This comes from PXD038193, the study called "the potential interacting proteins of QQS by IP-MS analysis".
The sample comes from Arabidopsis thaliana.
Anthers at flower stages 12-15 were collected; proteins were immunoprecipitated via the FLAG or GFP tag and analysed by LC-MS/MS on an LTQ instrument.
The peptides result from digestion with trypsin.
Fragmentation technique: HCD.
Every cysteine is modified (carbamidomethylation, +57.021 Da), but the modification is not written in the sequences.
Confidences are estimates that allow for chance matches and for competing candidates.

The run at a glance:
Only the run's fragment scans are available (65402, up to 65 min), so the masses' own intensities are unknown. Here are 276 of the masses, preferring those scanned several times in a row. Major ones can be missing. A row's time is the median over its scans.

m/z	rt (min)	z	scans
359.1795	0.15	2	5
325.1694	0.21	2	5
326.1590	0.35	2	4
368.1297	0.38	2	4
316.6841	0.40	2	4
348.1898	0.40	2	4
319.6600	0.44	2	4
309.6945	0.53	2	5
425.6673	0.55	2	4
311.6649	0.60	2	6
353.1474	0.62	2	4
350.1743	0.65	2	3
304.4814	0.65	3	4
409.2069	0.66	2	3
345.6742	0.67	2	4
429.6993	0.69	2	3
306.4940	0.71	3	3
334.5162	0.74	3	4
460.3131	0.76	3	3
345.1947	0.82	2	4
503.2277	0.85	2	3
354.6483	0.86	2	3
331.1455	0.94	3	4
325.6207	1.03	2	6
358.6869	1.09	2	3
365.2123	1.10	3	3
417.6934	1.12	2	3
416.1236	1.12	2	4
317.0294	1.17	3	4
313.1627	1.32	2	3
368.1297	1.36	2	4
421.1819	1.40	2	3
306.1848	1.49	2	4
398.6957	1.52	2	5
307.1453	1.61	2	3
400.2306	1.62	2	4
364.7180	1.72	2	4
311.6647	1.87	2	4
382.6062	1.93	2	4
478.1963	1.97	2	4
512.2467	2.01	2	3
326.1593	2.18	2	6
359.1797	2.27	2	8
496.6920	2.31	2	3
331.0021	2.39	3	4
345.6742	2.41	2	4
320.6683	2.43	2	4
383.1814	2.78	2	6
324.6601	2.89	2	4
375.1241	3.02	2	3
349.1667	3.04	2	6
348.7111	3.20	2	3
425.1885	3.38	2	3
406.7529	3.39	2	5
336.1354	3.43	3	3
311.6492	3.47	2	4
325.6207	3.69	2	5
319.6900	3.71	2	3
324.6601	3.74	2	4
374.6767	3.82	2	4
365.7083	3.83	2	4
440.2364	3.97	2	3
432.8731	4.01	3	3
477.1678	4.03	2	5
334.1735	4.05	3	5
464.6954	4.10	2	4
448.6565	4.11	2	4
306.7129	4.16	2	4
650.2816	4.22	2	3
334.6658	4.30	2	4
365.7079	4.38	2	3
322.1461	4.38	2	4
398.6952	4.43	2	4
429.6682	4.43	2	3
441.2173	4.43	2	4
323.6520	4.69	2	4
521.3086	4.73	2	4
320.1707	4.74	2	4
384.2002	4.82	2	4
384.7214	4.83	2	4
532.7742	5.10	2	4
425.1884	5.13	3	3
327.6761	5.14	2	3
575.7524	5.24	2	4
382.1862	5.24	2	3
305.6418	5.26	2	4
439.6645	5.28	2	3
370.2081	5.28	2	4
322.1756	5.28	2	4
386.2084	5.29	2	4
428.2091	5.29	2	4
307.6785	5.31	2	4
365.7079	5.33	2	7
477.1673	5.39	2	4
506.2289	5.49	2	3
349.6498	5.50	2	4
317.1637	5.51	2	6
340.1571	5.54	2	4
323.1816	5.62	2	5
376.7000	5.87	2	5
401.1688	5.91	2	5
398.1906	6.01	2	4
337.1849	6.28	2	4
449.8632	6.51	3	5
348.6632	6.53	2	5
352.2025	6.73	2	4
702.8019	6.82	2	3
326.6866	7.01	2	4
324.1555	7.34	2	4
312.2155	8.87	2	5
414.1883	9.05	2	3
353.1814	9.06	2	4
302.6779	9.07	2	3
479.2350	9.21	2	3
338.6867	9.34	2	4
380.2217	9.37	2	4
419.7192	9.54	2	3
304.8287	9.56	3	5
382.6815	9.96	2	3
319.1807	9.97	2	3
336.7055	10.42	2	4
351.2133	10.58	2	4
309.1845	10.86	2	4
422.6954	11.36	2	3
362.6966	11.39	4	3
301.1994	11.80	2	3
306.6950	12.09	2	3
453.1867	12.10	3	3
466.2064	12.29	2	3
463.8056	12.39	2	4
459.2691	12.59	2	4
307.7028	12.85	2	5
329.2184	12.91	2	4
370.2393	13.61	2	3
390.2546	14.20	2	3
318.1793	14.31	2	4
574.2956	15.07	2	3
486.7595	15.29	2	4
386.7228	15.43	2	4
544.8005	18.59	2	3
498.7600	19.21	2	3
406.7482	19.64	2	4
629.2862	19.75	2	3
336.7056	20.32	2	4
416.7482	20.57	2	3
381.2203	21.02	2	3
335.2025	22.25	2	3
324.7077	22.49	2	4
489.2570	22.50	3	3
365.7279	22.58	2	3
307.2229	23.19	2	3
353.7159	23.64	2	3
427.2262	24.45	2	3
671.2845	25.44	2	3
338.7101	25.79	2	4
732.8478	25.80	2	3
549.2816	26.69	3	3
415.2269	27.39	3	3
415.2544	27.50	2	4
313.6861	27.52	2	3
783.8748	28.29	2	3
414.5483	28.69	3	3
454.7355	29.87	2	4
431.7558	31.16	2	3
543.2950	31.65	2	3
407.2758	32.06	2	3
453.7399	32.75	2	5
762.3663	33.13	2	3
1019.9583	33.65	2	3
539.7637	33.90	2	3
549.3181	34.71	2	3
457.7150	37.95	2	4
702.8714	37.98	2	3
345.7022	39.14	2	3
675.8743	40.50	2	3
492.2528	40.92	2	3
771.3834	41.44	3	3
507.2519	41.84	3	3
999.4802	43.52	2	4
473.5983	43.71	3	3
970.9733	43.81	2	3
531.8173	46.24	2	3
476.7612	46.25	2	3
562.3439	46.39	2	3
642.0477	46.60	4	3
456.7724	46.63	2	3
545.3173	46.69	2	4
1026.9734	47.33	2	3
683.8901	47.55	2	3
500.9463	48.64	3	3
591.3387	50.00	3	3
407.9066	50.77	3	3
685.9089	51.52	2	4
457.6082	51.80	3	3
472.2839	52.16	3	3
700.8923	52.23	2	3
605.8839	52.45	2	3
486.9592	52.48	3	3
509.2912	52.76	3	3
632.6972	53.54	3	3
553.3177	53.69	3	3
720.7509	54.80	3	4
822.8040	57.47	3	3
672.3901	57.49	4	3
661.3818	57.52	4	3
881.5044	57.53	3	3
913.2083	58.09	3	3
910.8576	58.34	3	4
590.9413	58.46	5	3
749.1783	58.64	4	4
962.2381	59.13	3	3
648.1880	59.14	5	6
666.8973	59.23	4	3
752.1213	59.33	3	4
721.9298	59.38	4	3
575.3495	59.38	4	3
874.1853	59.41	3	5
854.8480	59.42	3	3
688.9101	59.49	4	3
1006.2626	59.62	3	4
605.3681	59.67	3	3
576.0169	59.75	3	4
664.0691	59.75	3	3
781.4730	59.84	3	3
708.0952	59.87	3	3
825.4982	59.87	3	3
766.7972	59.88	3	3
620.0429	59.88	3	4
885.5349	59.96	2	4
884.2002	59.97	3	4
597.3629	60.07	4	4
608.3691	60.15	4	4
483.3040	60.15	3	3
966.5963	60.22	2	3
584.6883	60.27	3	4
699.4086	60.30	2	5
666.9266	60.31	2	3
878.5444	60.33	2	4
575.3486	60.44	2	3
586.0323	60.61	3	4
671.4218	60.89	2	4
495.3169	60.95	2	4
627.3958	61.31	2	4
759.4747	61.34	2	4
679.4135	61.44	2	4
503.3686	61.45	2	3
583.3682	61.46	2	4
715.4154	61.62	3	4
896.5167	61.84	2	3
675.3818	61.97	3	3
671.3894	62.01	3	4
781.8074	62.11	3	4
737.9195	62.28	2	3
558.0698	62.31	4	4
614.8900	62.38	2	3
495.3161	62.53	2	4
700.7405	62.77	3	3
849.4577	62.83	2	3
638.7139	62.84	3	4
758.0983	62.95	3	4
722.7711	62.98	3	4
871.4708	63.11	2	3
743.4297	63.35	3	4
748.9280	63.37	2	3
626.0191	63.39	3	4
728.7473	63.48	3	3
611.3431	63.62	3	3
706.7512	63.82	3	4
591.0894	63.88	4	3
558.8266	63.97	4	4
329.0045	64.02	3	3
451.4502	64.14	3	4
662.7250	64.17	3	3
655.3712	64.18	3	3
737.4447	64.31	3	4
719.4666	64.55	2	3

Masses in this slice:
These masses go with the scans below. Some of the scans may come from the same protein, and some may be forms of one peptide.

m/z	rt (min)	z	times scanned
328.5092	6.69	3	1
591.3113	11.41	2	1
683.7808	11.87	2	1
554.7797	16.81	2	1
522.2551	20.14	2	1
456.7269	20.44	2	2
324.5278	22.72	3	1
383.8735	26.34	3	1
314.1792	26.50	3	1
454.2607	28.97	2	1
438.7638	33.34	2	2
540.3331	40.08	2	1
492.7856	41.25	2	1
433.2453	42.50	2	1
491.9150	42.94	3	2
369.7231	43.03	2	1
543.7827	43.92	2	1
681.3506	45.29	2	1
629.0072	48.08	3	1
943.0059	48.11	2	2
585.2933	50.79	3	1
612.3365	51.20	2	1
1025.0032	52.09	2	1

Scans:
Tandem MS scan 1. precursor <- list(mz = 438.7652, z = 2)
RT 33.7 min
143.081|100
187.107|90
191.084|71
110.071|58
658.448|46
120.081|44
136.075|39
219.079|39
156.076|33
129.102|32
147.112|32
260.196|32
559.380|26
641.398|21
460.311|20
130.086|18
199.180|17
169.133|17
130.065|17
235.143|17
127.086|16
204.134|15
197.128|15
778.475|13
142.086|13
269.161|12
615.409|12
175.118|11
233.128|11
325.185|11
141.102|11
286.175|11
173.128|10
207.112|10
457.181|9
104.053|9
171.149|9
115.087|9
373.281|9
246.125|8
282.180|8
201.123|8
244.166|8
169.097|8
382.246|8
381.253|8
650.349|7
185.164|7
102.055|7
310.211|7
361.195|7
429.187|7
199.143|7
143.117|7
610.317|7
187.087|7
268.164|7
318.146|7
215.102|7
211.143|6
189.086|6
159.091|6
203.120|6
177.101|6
Interpretation: SMVVSILK [99%]
Protein: Cytochrome P450 98A8 (CYP98A8, Q9CA61)
Annotated peaks: 104.053 (immonium M), 129.102 (y1-H2O), 130.086 (y1-NH3), 147.112 (y1), 191.084 (a2), 219.079 (b2), 260.196 (y2), 268.164 (int. VVS-H2O), 286.175 (int. VVS), 318.146 (b3), 373.281 (y3), 460.311 (y4), 559.380 (y5), 658.448 (y6)

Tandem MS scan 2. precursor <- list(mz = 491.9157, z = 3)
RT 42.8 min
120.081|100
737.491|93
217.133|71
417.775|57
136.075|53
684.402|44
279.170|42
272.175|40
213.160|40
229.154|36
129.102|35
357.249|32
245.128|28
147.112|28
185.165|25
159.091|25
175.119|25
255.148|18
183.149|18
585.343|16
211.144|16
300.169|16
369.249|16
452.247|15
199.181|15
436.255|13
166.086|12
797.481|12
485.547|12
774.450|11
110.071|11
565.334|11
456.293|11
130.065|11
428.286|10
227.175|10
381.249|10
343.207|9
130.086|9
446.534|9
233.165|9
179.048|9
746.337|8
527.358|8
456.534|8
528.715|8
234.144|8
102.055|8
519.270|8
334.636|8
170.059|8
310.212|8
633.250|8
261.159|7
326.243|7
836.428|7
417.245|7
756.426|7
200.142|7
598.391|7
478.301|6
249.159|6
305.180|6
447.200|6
Interpretation: KEDMELYLFASK [90%]
Protein: Galactokinase (GAL1, Q9SEE5)
Annotated peaks: 102.055 (immonium E), 120.081 (immonium F), 129.102 (y1-H2O), 130.086 (y1-NH3), 136.075 (immonium Y), 147.112 (y1), 234.144 (y2), 305.180 (y3), 452.247 (y4), 565.334 (y5), 633.250 (b5), 746.337 (b6)

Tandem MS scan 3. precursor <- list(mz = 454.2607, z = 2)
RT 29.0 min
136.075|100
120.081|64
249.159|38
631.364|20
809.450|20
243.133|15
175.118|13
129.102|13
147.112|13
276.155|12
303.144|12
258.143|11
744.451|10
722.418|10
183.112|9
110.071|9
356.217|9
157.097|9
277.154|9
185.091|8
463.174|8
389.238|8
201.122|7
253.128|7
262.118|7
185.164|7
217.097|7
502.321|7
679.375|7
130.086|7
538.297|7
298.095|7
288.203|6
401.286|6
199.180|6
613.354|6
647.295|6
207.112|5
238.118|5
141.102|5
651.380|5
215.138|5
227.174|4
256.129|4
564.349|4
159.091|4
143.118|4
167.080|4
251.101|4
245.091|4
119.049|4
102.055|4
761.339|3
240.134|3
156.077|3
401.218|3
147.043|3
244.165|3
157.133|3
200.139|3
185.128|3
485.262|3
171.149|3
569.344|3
Interpretation: YIEIELK [75%] / YIEILEK [20%]
Protein: a variant or close relative of Cell cycle control crn (Crooked neck) protein-like (Q8GTX9), if the peptide is right
Annotated peaks under the best match: 102.055 (immonium E), 129.102 (y1-H2O), 130.086 (y1-NH3), 136.075 (immonium Y), 147.112 (y1), 249.159 (a2), 277.154 (b2), 356.217 (int. IEI), 389.238 (y3), 485.262 (int. IEIE), 502.321 (y4), 613.354 (y5-H2O), 631.364 (y5), 744.451 (y6)

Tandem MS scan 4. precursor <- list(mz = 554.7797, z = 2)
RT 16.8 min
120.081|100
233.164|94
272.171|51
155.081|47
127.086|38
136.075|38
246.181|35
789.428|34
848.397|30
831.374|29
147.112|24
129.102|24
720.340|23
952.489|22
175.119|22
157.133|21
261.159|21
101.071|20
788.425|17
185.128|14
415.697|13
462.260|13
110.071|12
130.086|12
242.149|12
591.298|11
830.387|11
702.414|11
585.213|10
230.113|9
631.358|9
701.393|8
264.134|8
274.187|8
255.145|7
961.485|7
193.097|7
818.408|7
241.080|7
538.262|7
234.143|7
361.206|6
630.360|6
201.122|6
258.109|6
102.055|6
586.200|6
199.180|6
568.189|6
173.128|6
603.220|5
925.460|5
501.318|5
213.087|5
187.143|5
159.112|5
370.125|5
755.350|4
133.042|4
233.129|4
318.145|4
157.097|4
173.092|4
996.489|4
Interpretation: FLQEETDVK [99%]
Protein: Cytochrome P450 98A8 (CYP98A8, Q9CA61)
Annotated peaks: 101.071 (immonium Q), 102.055 (immonium E), 120.081 (immonium F), 129.102 (y1-H2O), 130.086 (y1-NH3), 147.112 (y1), 230.113 (int. QE-CO), 233.164 (a2), 242.149 (int. LQ), 246.181 (y2), 258.109 (int. QE), 261.159 (b2), 361.206 (y3), 415.697 (y7-H2O²⁺), 462.260 (y4), 591.298 (y5), 720.340 (y6), 830.387 (y7-H2O), 831.374 (y7-NH3), 848.397 (y7), 961.485 (y8)
Another precursor seems to contribute: GPYSAEQVVR (2+), giving 155.081 (b2), 175.119 (y1), 274.187 (y2), 318.145 (b3), 630.360 (y5), 701.393 (y6), 788.425 (y7)

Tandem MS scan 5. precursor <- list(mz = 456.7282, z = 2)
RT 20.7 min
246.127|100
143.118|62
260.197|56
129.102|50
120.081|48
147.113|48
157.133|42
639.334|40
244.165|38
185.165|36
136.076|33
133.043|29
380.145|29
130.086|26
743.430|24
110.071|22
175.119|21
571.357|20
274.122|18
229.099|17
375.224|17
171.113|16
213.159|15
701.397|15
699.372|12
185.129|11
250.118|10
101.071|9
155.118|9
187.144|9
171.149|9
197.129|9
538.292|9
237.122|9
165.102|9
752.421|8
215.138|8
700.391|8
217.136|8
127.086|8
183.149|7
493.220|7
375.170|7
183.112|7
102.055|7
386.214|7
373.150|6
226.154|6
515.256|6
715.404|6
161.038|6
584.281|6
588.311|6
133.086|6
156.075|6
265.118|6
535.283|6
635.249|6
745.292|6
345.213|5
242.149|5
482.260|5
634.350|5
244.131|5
Interpretation: CLTYDLK [99%]
Protein: Malate dehydrogenase [NADP], chloroplastic (At5g58330, Q8H1E2)
Annotated peaks: 129.102 (y1-H2O), 130.086 (y1-NH3), 133.043 (a1), 136.076 (immonium Y), 147.113 (y1), 246.127 (a2), 260.197 (y2), 274.122 (b2), 375.170 (b3), 375.224 (y3), 380.145 (int. TYD), 538.292 (y4), 635.249 (b5-H2O), 639.334 (y5), 752.421 (y6)

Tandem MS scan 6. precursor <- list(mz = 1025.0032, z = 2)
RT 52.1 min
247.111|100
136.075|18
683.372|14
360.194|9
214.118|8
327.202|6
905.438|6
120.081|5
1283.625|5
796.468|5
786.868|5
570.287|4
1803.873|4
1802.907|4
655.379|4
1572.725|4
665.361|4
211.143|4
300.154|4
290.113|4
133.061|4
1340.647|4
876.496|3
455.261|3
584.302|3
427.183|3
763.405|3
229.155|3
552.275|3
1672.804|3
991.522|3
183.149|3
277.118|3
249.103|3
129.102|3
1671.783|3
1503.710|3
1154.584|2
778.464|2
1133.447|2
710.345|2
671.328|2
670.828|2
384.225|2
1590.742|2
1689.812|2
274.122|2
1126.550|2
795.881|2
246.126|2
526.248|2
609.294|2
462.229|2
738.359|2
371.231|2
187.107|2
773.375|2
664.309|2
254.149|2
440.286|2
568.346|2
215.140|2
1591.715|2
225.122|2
Interpretation: VNLIGEHIDYEGYSVLPM [99%]
Protein: Galactokinase (GAL1, Q9SEE5)
Annotated peaks: 136.075 (immonium Y), 183.149 (int. LP-CO), 187.107 (int. SV), 211.143 (int. LP), 214.118 (b2), 247.111 (y2), 300.154 (int. IGE), 327.202 (b3), 360.194 (y3), 440.286 (b4), 670.828 (b12²⁺), 671.328 (b12²⁺+i), 763.405 (b7), 786.868 (b14-H2O²⁺), 795.881 (b14²⁺), 876.496 (b8), 991.522 (b9), 1154.584 (b10), 1283.625 (b11), 1340.647 (b12), 1503.710 (b13), 1572.725 (b14-H2O), 1590.742 (b14), 1591.715 (y14-H2O), 1689.812 (b15), 1802.907 (b16)

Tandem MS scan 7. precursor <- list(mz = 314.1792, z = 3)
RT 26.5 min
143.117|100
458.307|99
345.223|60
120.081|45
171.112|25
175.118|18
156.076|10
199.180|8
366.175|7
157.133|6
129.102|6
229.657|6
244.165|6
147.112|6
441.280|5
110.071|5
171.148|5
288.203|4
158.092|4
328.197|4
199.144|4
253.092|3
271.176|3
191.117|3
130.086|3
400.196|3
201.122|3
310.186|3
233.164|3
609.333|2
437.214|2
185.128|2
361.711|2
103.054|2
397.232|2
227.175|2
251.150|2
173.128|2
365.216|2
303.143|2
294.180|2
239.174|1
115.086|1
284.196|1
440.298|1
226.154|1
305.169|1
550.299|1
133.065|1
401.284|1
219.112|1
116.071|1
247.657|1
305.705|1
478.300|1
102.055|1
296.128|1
Interpretation: FALDHIPK [99%]
Protein: Cell cycle control crn (Crooked neck) protein-like (Q8GTX9)
Annotated peaks: 110.071 (immonium H), 120.081 (immonium F), 129.102 (y1-H2O), 130.086 (y1-NH3), 147.112 (y1), 191.117 (a2), 219.112 (b2), 226.154 (y2-H2O), 244.165 (y2), 247.657 (y4²⁺), 305.169 (y5²⁺), 361.711 (y6²⁺), 397.232 (y7²⁺), 609.333 (y5)

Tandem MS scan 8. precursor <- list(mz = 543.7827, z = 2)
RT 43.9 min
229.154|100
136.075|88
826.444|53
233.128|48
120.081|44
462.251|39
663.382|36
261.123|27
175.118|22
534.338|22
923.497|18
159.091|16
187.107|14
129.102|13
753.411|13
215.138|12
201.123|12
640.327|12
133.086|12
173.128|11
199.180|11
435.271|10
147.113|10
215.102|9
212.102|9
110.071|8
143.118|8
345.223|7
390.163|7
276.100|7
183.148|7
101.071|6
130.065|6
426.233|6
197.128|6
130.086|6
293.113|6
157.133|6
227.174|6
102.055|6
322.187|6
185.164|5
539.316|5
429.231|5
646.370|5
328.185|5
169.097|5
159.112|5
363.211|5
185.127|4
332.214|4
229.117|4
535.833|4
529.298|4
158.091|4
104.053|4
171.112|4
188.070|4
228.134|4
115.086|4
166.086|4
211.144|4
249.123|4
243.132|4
Interpretation: YPYEVLFR [99%]
Protein: Vacuolar protein sorting-associated protein 52 A (VPS52, Q94KD3) (or a close relative)
Annotated peaks: 102.055 (immonium E), 120.081 (immonium F), 136.075 (immonium Y), 158.091 (y1-NH3), 175.118 (y1), 201.123 (int. EV-CO), 229.117 (int. EV), 233.128 (a2), 261.123 (b2), 293.113 (int. YE), 322.187 (y2), 390.163 (int. PYE), 435.271 (y3), 462.251 (y7²⁺), 534.338 (y4), 663.382 (y5), 826.444 (y6), 923.497 (y7)

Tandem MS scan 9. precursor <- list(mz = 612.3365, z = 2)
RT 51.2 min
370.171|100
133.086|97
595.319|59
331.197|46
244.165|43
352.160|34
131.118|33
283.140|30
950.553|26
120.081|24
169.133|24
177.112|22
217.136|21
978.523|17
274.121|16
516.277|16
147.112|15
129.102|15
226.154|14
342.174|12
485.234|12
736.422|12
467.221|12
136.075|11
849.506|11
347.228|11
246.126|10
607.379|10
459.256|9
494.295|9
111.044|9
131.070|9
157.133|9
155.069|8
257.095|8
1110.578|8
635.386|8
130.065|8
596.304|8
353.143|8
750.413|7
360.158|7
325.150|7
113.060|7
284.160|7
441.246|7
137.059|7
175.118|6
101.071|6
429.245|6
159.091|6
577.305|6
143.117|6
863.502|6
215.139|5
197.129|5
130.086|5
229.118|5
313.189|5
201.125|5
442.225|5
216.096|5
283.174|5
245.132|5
Interpretation: LCTLELFSLK [99%]
Protein: Cytochrome P450 98A8 (CYP98A8, Q9CA61) (or a close relative)
Annotated peaks: 120.081 (immonium F), 129.102 (y1-H2O), 130.086 (y1-NH3), 147.112 (y1), 246.126 (a2), 274.121 (b2), 347.228 (y3), 494.295 (y4), 607.379 (y5), 736.422 (y6), 849.506 (y7), 950.553 (y8), 1110.578 (y9)
Another precursor seems to contribute: LMDLDAYLLR (2+), giving 175.118 (y1), 245.132 (b2), 360.158 (b3), 635.386 (y5), 750.413 (y6), 863.502 (y7), 978.523 (y8)

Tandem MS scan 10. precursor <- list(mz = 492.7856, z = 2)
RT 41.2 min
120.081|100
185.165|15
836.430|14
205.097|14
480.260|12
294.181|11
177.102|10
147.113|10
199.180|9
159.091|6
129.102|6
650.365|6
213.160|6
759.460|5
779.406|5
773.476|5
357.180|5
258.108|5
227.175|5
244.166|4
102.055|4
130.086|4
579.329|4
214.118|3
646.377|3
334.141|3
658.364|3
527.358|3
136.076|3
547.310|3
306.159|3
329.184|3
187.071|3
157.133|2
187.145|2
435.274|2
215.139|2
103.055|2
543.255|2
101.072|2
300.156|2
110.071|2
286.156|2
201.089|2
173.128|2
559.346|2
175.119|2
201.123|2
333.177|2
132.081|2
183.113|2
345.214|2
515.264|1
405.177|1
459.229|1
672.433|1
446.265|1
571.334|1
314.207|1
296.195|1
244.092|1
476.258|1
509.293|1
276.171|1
Interpretation: VNISLWPR [70%]
Protein: Vacuolar protein sorting-associated protein 52 A (VPS52, Q94KD3) (or a close relative), if the peptide is right
Annotated peaks: 159.091 (immonium W), 175.119 (y1), 214.118 (b2), 571.334 (y4), 658.364 (y5)
Another precursor seems to contribute: FGEAVWFK (2+), giving 147.113 (y1), 205.097 (b2), 294.181 (y2), 334.141 (b3), 405.177 (b4), 480.260 (y3), 579.329 (y4), 650.365 (y5), 779.406 (y6), 836.430 (y7)

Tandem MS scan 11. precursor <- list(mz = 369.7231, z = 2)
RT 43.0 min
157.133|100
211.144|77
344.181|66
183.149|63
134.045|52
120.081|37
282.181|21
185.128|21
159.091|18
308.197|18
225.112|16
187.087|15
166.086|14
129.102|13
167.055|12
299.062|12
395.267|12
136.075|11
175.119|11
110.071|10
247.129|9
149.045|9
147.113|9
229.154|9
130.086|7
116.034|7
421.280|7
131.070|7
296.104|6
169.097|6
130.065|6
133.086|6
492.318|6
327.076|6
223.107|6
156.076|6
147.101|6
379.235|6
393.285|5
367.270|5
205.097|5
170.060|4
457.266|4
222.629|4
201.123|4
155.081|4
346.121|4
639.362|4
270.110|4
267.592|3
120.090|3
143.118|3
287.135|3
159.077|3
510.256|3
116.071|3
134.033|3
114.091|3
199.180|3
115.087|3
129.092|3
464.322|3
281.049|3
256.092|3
Interpretation: AIPLPLD [90%]
Protein: Cytochrome P450 98A8 (CYP98A8, Q9CA61)
Annotated peaks: 116.034 (y1-H2O), 134.045 (y1), 157.133 (a2), 185.128 (b2), 247.129 (y2), 282.181 (b3), 308.197 (int. PLP), 344.181 (y3), 367.270 (a4), 395.267 (b4), 421.280 (int. IPLP), 457.266 (y4), 464.322 (a5), 492.318 (b5)

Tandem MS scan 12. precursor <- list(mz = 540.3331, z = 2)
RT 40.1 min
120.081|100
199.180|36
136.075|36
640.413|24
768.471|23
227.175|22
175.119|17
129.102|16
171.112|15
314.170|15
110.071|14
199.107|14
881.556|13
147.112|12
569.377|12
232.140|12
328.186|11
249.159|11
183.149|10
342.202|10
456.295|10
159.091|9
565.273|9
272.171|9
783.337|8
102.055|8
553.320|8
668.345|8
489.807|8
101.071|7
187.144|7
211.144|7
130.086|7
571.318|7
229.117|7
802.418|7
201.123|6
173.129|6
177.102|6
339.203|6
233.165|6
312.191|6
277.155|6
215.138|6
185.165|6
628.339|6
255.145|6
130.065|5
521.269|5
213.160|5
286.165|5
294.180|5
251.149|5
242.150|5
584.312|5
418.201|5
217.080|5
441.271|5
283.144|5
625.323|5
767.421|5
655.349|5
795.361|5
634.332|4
Interpretation: TPLQALALPR [99%]
Protein: Cytochrome P450 98A8 (CYP98A8, Q9CA61)
Annotated peaks: 101.071 (immonium Q), 171.112 (a2), 175.119 (y1), 199.107 (b2), 255.145 (y2-NH3), 272.171 (y2), 294.180 (b3-H2O), 312.191 (b3), 339.203 (int. PLQ), 456.295 (y4), 489.807 (y9²⁺), 569.377 (y5), 640.413 (y6), 768.471 (y7), 881.556 (y8)

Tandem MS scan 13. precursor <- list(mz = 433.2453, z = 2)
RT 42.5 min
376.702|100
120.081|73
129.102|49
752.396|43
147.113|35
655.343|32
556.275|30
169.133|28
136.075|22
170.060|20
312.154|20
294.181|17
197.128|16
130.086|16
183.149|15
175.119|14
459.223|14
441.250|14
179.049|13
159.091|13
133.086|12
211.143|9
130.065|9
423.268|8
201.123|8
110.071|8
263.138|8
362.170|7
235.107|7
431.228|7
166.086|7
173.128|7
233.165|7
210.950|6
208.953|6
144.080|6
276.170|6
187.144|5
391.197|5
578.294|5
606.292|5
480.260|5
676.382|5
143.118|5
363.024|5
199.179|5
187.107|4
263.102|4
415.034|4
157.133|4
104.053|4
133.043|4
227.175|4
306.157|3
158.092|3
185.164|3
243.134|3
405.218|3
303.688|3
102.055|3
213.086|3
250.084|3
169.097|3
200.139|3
Interpretation: LPVDFFK [99%]
Protein: DNA-directed RNA polymerase I subunit 1 (NRPA1, Q9SVY0)
Annotated peaks: 120.081 (immonium F), 129.102 (y1-H2O), 130.086 (y1-NH3), 147.113 (y1), 169.133 (int. PV-CO), 183.149 (a2), 197.128 (int. PV), 211.143 (b2), 235.107 (int. DF-CO), 263.102 (int. DF), 276.170 (y2-H2O), 294.181 (y2), 312.154 (int. PVD), 362.170 (int. VDF), 376.702 (y6²⁺), 441.250 (y3), 459.223 (int. PVDF), 556.275 (y4), 606.292 (int. PVDFF), 655.343 (y5), 752.396 (y6)

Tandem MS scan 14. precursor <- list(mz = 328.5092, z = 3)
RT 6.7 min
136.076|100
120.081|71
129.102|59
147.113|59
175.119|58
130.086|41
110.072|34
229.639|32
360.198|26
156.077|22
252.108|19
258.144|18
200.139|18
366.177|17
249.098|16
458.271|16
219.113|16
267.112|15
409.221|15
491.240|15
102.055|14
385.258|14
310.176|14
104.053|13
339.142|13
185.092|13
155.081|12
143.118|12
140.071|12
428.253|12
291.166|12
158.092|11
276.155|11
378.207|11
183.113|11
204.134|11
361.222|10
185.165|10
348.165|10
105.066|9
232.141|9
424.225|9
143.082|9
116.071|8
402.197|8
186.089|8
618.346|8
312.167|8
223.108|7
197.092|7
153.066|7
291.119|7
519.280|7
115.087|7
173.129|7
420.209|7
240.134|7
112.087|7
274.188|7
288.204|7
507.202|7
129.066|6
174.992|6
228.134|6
Interpretation: VEHVVESGK [99%]
Protein: Cellulose synthase-like protein G2 (CSLG2, Q8VYR4) (or a close relative)
Annotated peaks: 102.055 (immonium E), 110.072 (immonium H), 129.102 (y1-H2O), 130.086 (y1-NH3), 147.113 (y1), 204.134 (y2), 291.166 (y3), 348.165 (b3-H2O), 366.177 (b3), 378.207 (y7²⁺), 402.197 (y4-H2O), 420.209 (y4), 519.280 (y5), 618.346 (y6)

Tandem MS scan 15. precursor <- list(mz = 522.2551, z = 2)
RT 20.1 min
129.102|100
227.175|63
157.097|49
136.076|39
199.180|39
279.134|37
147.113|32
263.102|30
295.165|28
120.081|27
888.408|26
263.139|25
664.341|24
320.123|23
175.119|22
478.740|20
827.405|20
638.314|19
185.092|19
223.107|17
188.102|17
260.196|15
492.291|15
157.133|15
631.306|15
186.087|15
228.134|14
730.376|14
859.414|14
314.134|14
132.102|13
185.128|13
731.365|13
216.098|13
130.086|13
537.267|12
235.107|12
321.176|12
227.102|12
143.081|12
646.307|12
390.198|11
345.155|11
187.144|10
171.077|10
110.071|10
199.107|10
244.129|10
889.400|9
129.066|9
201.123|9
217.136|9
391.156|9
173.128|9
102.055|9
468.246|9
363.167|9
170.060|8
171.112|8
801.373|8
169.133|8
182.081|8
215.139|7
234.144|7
Interpretation: SPEVYFSSK [99%]
Protein: Cellulose synthase-like protein G2 (CSLG2, Q8VYR4) (or a close relative)
Annotated peaks: 102.055 (immonium E), 120.081 (immonium F), 129.102 (y1-H2O), 130.086 (y1-NH3), 136.076 (immonium Y), 147.113 (y1), 157.097 (a2), 185.092 (b2), 234.144 (y2), 314.134 (b3), 321.176 (y3), 468.246 (y4), 478.740 (y8²⁺), 631.306 (y5), 730.376 (y6), 859.414 (y7)

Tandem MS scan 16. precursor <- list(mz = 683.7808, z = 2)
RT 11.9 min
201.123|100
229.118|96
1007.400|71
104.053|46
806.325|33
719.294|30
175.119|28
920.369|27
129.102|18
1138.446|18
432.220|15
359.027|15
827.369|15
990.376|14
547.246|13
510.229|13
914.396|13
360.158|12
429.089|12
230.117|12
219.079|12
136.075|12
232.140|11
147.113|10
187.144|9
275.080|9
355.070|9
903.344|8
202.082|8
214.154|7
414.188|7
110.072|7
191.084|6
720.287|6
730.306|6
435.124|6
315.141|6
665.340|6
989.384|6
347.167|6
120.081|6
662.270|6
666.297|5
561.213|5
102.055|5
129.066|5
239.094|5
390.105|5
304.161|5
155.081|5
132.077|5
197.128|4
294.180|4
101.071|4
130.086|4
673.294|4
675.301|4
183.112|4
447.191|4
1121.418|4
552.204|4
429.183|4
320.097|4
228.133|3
Interpretation: DLMSNSGDDQER [99%]
Protein: Cytochrome P450 98A8 (CYP98A8, Q9CA61)
Annotated peaks: 101.071 (immonium Q), 102.055 (immonium E), 104.053 (immonium M), 175.119 (y1), 191.084 (int. MS-CO), 201.123 (a2), 202.082 (int. SN), 219.079 (int. MS), 229.118 (b2), 304.161 (y2), 360.158 (b3), 429.183 (b4-H2O), 432.220 (y3), 447.191 (b4), 547.246 (y4), 561.213 (y10-NH3²⁺), 662.270 (y5), 719.294 (y6), 806.325 (y7), 903.344 (y8-NH3), 920.369 (y8), 989.384 (y9-H2O), 990.376 (y9-NH3), 1007.400 (y9), 1121.418 (y10-NH3), 1138.446 (y10)

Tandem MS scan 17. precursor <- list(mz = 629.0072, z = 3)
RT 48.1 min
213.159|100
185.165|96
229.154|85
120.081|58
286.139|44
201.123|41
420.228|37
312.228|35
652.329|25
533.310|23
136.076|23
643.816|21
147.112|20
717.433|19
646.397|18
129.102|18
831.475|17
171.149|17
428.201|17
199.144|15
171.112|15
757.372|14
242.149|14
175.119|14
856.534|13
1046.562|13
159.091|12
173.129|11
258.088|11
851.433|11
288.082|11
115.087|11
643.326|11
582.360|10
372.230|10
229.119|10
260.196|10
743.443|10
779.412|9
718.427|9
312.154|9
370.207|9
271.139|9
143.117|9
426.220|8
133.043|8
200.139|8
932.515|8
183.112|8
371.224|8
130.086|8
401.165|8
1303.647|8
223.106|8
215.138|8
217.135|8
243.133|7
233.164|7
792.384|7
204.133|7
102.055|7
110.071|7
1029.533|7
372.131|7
Interpretation: VLVVGNPCNTNALICLK [99%]
Protein: Malate dehydrogenase [NADP], chloroplastic (At5g58330, Q8H1E2)
Annotated peaks: 129.102 (y1-H2O), 130.086 (y1-NH3), 133.043 (immonium C(cam)), 147.112 (y1), 171.149 (int. VV-CO), 185.165 (a2), 199.144 (int. VV), 213.159 (b2), 258.088 (int. PC), 260.196 (y2), 271.139 (int. VGN), 312.228 (b3), 370.207 (int. VVGN), 372.131 (int. NPC), 420.228 (y3), 533.310 (y4), 582.360 (b6), 643.326 (y11-H2O²⁺), 643.816 (y11-NH3²⁺), 646.397 (y5), 652.329 (y11²⁺), 717.433 (y6), 831.475 (y7), 932.515 (y8), 1029.533 (y9-NH3), 1046.562 (y9), 1303.647 (y11)

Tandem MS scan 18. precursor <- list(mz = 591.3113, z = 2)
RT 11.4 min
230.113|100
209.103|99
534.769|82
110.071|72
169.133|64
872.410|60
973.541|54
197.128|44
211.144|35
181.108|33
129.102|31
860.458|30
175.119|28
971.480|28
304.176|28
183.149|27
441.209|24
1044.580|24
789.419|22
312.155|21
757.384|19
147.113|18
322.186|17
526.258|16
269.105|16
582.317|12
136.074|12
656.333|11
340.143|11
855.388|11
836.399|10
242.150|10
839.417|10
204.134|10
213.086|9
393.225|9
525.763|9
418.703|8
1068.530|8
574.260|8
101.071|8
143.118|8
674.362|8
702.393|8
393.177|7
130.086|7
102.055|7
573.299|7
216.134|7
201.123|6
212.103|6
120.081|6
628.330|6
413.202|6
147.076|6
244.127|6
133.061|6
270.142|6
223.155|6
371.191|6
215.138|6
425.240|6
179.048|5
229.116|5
Compared with scan 13, the neutral mass is about 316.13 Da heavier. The peaks in common include scan 13's b2. Moved by the same mass, divided by the ion's charge: that scan's y3 to 757.384 (y5 here), y4 to 872.410 (y6 here), y5 to 971.480 (y7 here), y6 to 1068.530 (y8 here), y6²⁺ to 534.769 (y8²⁺ here).
Interpretation: LPVDFFKCR [99%]
Protein: DNA-directed RNA polymerase I subunit 1 (NRPA1, Q9SVY0)
Annotated peaks: 120.081 (immonium F), 175.119 (y1), 183.149 (a2), 211.144 (b2), 312.155 (int. PVD), 425.240 (b4), 525.763 (y8-H2O²⁺), 526.258 (y8-NH3²⁺), 534.769 (y8²⁺), 757.384 (y5), 855.388 (y6-NH3), 872.410 (y6), 971.480 (y7), 1068.530 (y8)

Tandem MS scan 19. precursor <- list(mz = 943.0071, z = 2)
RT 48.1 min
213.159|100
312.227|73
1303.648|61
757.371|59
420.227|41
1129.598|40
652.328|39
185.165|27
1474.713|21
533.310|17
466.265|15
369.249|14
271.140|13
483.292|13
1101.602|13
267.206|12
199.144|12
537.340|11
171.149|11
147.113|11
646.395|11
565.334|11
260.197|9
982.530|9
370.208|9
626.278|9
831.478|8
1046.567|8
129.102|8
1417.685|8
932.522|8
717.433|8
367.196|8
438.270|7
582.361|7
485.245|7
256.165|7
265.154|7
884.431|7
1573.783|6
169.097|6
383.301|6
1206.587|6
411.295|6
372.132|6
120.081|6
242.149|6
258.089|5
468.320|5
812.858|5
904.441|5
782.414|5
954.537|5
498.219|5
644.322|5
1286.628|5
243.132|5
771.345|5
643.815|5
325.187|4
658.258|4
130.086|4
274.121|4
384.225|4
The same neutral mass as scan 17, in a different charge state and at about the same time. The peaks in common include scan 17's y4, y5, y6, y7, y8, y9, y11 and y11²⁺.
Interpretation: VLVVGNPCNTNALICLK [99%]
Protein: Malate dehydrogenase [NADP], chloroplastic (At5g58330, Q8H1E2)
Annotated peaks: 129.102 (y1-H2O), 130.086 (y1-NH3), 147.113 (y1), 171.149 (int. VV-CO), 185.165 (a2), 199.144 (int. VV), 213.159 (b2), 256.165 (int. VVG), 258.089 (int. PC), 260.197 (y2), 271.140 (int. VGN), 274.121 (int. IC), 312.227 (b3), 369.249 (int. LVVG), 370.208 (int. VVGN), 372.132 (int. NPC), 383.301 (a4), 411.295 (b4), 420.227 (y3), 468.320 (b5), 533.310 (y4), 565.334 (b6-NH3), 582.361 (b6), 643.815 (y11-NH3²⁺), 644.322 (y11-NH3²⁺+i), 646.395 (y5), 652.328 (y11²⁺), 658.258 (int. PCNTNA), 717.433 (y6), 831.478 (y7), 932.522 (y8), 1046.567 (y9), 1206.587 (y10), 1286.628 (y11-NH3), 1303.648 (y11), 1417.685 (y12), 1474.713 (y13), 1573.783 (y14)

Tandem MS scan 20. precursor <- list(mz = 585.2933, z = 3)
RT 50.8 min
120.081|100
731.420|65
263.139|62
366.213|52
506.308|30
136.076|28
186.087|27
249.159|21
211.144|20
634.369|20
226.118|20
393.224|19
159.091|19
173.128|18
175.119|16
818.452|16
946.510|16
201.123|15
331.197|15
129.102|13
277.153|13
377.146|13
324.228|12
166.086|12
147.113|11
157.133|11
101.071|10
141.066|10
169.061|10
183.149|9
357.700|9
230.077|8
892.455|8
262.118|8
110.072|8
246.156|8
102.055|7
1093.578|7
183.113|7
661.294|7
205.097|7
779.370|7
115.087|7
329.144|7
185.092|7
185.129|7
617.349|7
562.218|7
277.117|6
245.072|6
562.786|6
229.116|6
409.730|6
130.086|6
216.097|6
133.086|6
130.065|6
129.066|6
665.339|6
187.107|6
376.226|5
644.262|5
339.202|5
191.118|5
Interpretation: ANFNDVFGASPQLFAR [99%]
Protein: Galactokinase (GAL1, Q9SEE5)
Annotated peaks: 101.071 (immonium Q), 120.081 (immonium F), 129.066 (int. GA), 169.061 (b2-NH3), 175.119 (y1), 185.092 (int. SP), 186.087 (b2), 205.097 (int. FG), 216.097 (int. GAS), 226.118 (int. PQ), 230.077 (int. ND), 246.156 (y2), 262.118 (int. NF), 329.144 (int. NDV), 339.202 (int. PQL), 357.700 (y6-NH3²⁺), 366.213 (y6²⁺), 377.146 (int. FND), 393.224 (y3), 409.730 (y7²⁺), 506.308 (y4), 634.369 (y5), 644.262 (b6-NH3), 661.294 (b6), 731.420 (y6), 818.452 (y7), 946.510 (y9), 1093.578 (y10)

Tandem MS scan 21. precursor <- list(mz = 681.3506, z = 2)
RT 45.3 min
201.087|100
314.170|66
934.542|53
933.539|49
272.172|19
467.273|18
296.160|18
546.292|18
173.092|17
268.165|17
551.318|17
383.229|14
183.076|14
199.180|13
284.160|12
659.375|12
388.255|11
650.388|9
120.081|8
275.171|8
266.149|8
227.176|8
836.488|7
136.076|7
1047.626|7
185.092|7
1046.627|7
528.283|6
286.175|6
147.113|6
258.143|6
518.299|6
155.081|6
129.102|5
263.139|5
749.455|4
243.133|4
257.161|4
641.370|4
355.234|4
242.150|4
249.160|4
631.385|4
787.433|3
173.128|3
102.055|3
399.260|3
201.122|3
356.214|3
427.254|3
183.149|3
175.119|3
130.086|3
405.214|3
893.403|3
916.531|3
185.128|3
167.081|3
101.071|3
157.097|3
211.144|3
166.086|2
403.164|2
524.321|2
Interpretation: LLELFETEDPR [60%] / ELCSEIEILQK [10%]
Protein: Serine/threonine protein phosphatase 2A 57 kDa regulatory subunit B' alpha isoform (B'ALPHA, O04375), if the peptide is right
Annotated peaks under the best match: 102.055 (immonium E), 120.081 (immonium F), 175.119 (y1), 199.180 (a2), 227.176 (b2), 272.172 (y2), 356.214 (b3), 893.403 (y7)
Another precursor seems to contribute: EAILPSVVYIQK (2+), giving 147.113 (y1), 201.087 (b2), 275.171 (y2), 314.170 (b3), 388.255 (y3), 427.254 (b4), 551.318 (y4), 650.388 (y5), 749.455 (y6), 836.488 (y7), 933.539 (y8), 1046.627 (y9)

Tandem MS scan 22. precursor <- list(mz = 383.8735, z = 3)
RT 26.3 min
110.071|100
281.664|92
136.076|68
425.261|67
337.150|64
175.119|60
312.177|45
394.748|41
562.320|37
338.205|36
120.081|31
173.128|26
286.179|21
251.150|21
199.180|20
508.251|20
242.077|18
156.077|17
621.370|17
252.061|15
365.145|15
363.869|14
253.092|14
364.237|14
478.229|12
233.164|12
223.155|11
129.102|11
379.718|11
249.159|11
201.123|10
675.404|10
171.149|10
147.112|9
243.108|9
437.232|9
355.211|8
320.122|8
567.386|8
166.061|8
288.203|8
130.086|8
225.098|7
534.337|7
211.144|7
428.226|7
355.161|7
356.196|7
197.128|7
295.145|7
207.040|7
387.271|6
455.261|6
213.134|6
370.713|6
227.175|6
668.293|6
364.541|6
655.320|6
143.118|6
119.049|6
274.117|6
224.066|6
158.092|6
Interpretation: YIDHSFVLR [98%]
Protein: Serine/threonine protein phosphatase 2A 57 kDa regulatory subunit B' alpha isoform (B'ALPHA, O04375)
Annotated peaks: 110.071 (immonium H), 120.081 (immonium F), 136.076 (immonium Y), 158.092 (y1-NH3), 175.119 (y1), 249.159 (a2), 288.203 (y2), 370.713 (y6-H2O²⁺), 379.718 (y6²⁺), 387.271 (y3), 428.226 (y7-H2O²⁺), 437.232 (y7²⁺), 534.337 (y4), 621.370 (y5)

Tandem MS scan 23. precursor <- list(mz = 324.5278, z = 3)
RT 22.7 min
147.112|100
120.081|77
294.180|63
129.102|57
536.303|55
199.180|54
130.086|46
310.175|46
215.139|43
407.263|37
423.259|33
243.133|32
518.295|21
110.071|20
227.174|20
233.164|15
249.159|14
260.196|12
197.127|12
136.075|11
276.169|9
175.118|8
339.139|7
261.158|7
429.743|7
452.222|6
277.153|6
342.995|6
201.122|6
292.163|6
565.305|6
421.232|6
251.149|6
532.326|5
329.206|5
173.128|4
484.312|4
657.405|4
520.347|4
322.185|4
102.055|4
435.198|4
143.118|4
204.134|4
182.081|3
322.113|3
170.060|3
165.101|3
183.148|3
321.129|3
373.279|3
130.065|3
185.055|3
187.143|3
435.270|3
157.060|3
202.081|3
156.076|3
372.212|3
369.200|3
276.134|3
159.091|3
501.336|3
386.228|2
Interpretation: ISNHLLFK [99%]
Protein: Malate dehydrogenase [NADP], chloroplastic (At5g58330, Q8H1E2)
Annotated peaks: 110.071 (immonium H), 120.081 (immonium F), 129.102 (y1-H2O), 130.086 (y1-NH3), 147.112 (y1), 173.128 (a2), 199.180 (int. LL-CO), 201.122 (b2), 202.081 (int. SN), 204.134 (y3²⁺), 227.174 (int. LL), 233.164 (int. LF-CO), 251.149 (int. HL), 261.158 (int. LF), 276.169 (y2-H2O), 277.153 (y2-NH3), 294.180 (y2), 321.129 (int. SNH-H2O), 329.206 (y5²⁺), 339.139 (int. SNH), 386.228 (y6²⁺), 407.263 (y3), 421.232 (y7-NH3²⁺), 429.743 (y7²⁺), 435.198 (b4-NH3), 452.222 (b4), 520.347 (y4), 565.305 (b5), 657.405 (y5)

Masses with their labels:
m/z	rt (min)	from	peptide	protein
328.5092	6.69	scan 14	VEHVVESGK	CSLG2 (or a close relative)
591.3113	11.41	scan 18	LPVDFFKCR	NRPA1
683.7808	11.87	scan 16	DLMSNSGDDQER	CYP98A8
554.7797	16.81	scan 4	FLQEETDVK	CYP98A8
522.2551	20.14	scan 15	SPEVYFSSK	CSLG2 (or a close relative)
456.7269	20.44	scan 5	CLTYDLK	At5g58330
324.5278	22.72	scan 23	ISNHLLFK	At5g58330
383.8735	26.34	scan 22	YIDHSFVLR	B'ALPHA
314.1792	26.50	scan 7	FALDHIPK	Cell cycle control crn (Crooked neck) protein-like (Q8GTX9)
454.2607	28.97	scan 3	YIEIELK (uncertain)	a variant or close relative of Cell cycle control crn (Crooked neck) protein-like (Q8GTX9), if the peptide is right
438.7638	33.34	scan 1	SMVVSILK	CYP98A8
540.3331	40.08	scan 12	TPLQALALPR	CYP98A8
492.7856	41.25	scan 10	VNISLWPR (uncertain)	VPS52 (or a close relative), if the peptide is right
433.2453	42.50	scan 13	LPVDFFK	NRPA1
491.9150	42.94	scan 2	KEDMELYLFASK	GAL1
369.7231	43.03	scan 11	AIPLPLD	CYP98A8
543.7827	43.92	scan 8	YPYEVLFR	VPS52 (or a close relative)
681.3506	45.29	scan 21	LLELFETEDPR (uncertain)	B'ALPHA, if the peptide is right
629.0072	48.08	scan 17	VLVVGNPCNTNALICLK	At5g58330
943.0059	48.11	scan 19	VLVVGNPCNTNALICLK	At5g58330
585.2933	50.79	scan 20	ANFNDVFGASPQLFAR	GAL1
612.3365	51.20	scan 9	LCTLELFSLK	CYP98A8 (or a close relative)
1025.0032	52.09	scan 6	VNLIGEHIDYEGYSVLPM	GAL1

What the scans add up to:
- Scans 1, 4, 9, 11, 12 and 16: 6 peptides of Cytochrome P450 98A8 (CYP98A8, Q9CA61). These scans cover residues 122-131, 146-165, 407-415, 477-486 and 491-497 of its 497 residues. 1 of the peptides could also come from a close relative.
- Scans 2, 6 and 20: 3 peptides of Galactokinase (GAL1, Q9SEE5). These scans cover residues 37-52, 57-74 and 475-486 of its 496 residues.
- Scans 5, 17, 19 and 23: 3 peptides of Malate dehydrogenase [NADP], chloroplastic (At5g58330, Q8H1E2). These scans cover residues 82-88, 111-118 and 221-237 of its 443 residues.
- Scans 13 and 18: 2 peptides of DNA-directed RNA polymerase I subunit 1 (NRPA1, Q9SVY0). These scans cover residues 743-751 of its 1670 residues.
- Scans 14 and 15: 2 peptides of Cellulose synthase-like protein G2 (CSLG2, Q8VYR4). These scans cover residues 172-180 and 202-210 of its 722 residues. Each could also come from a close relative.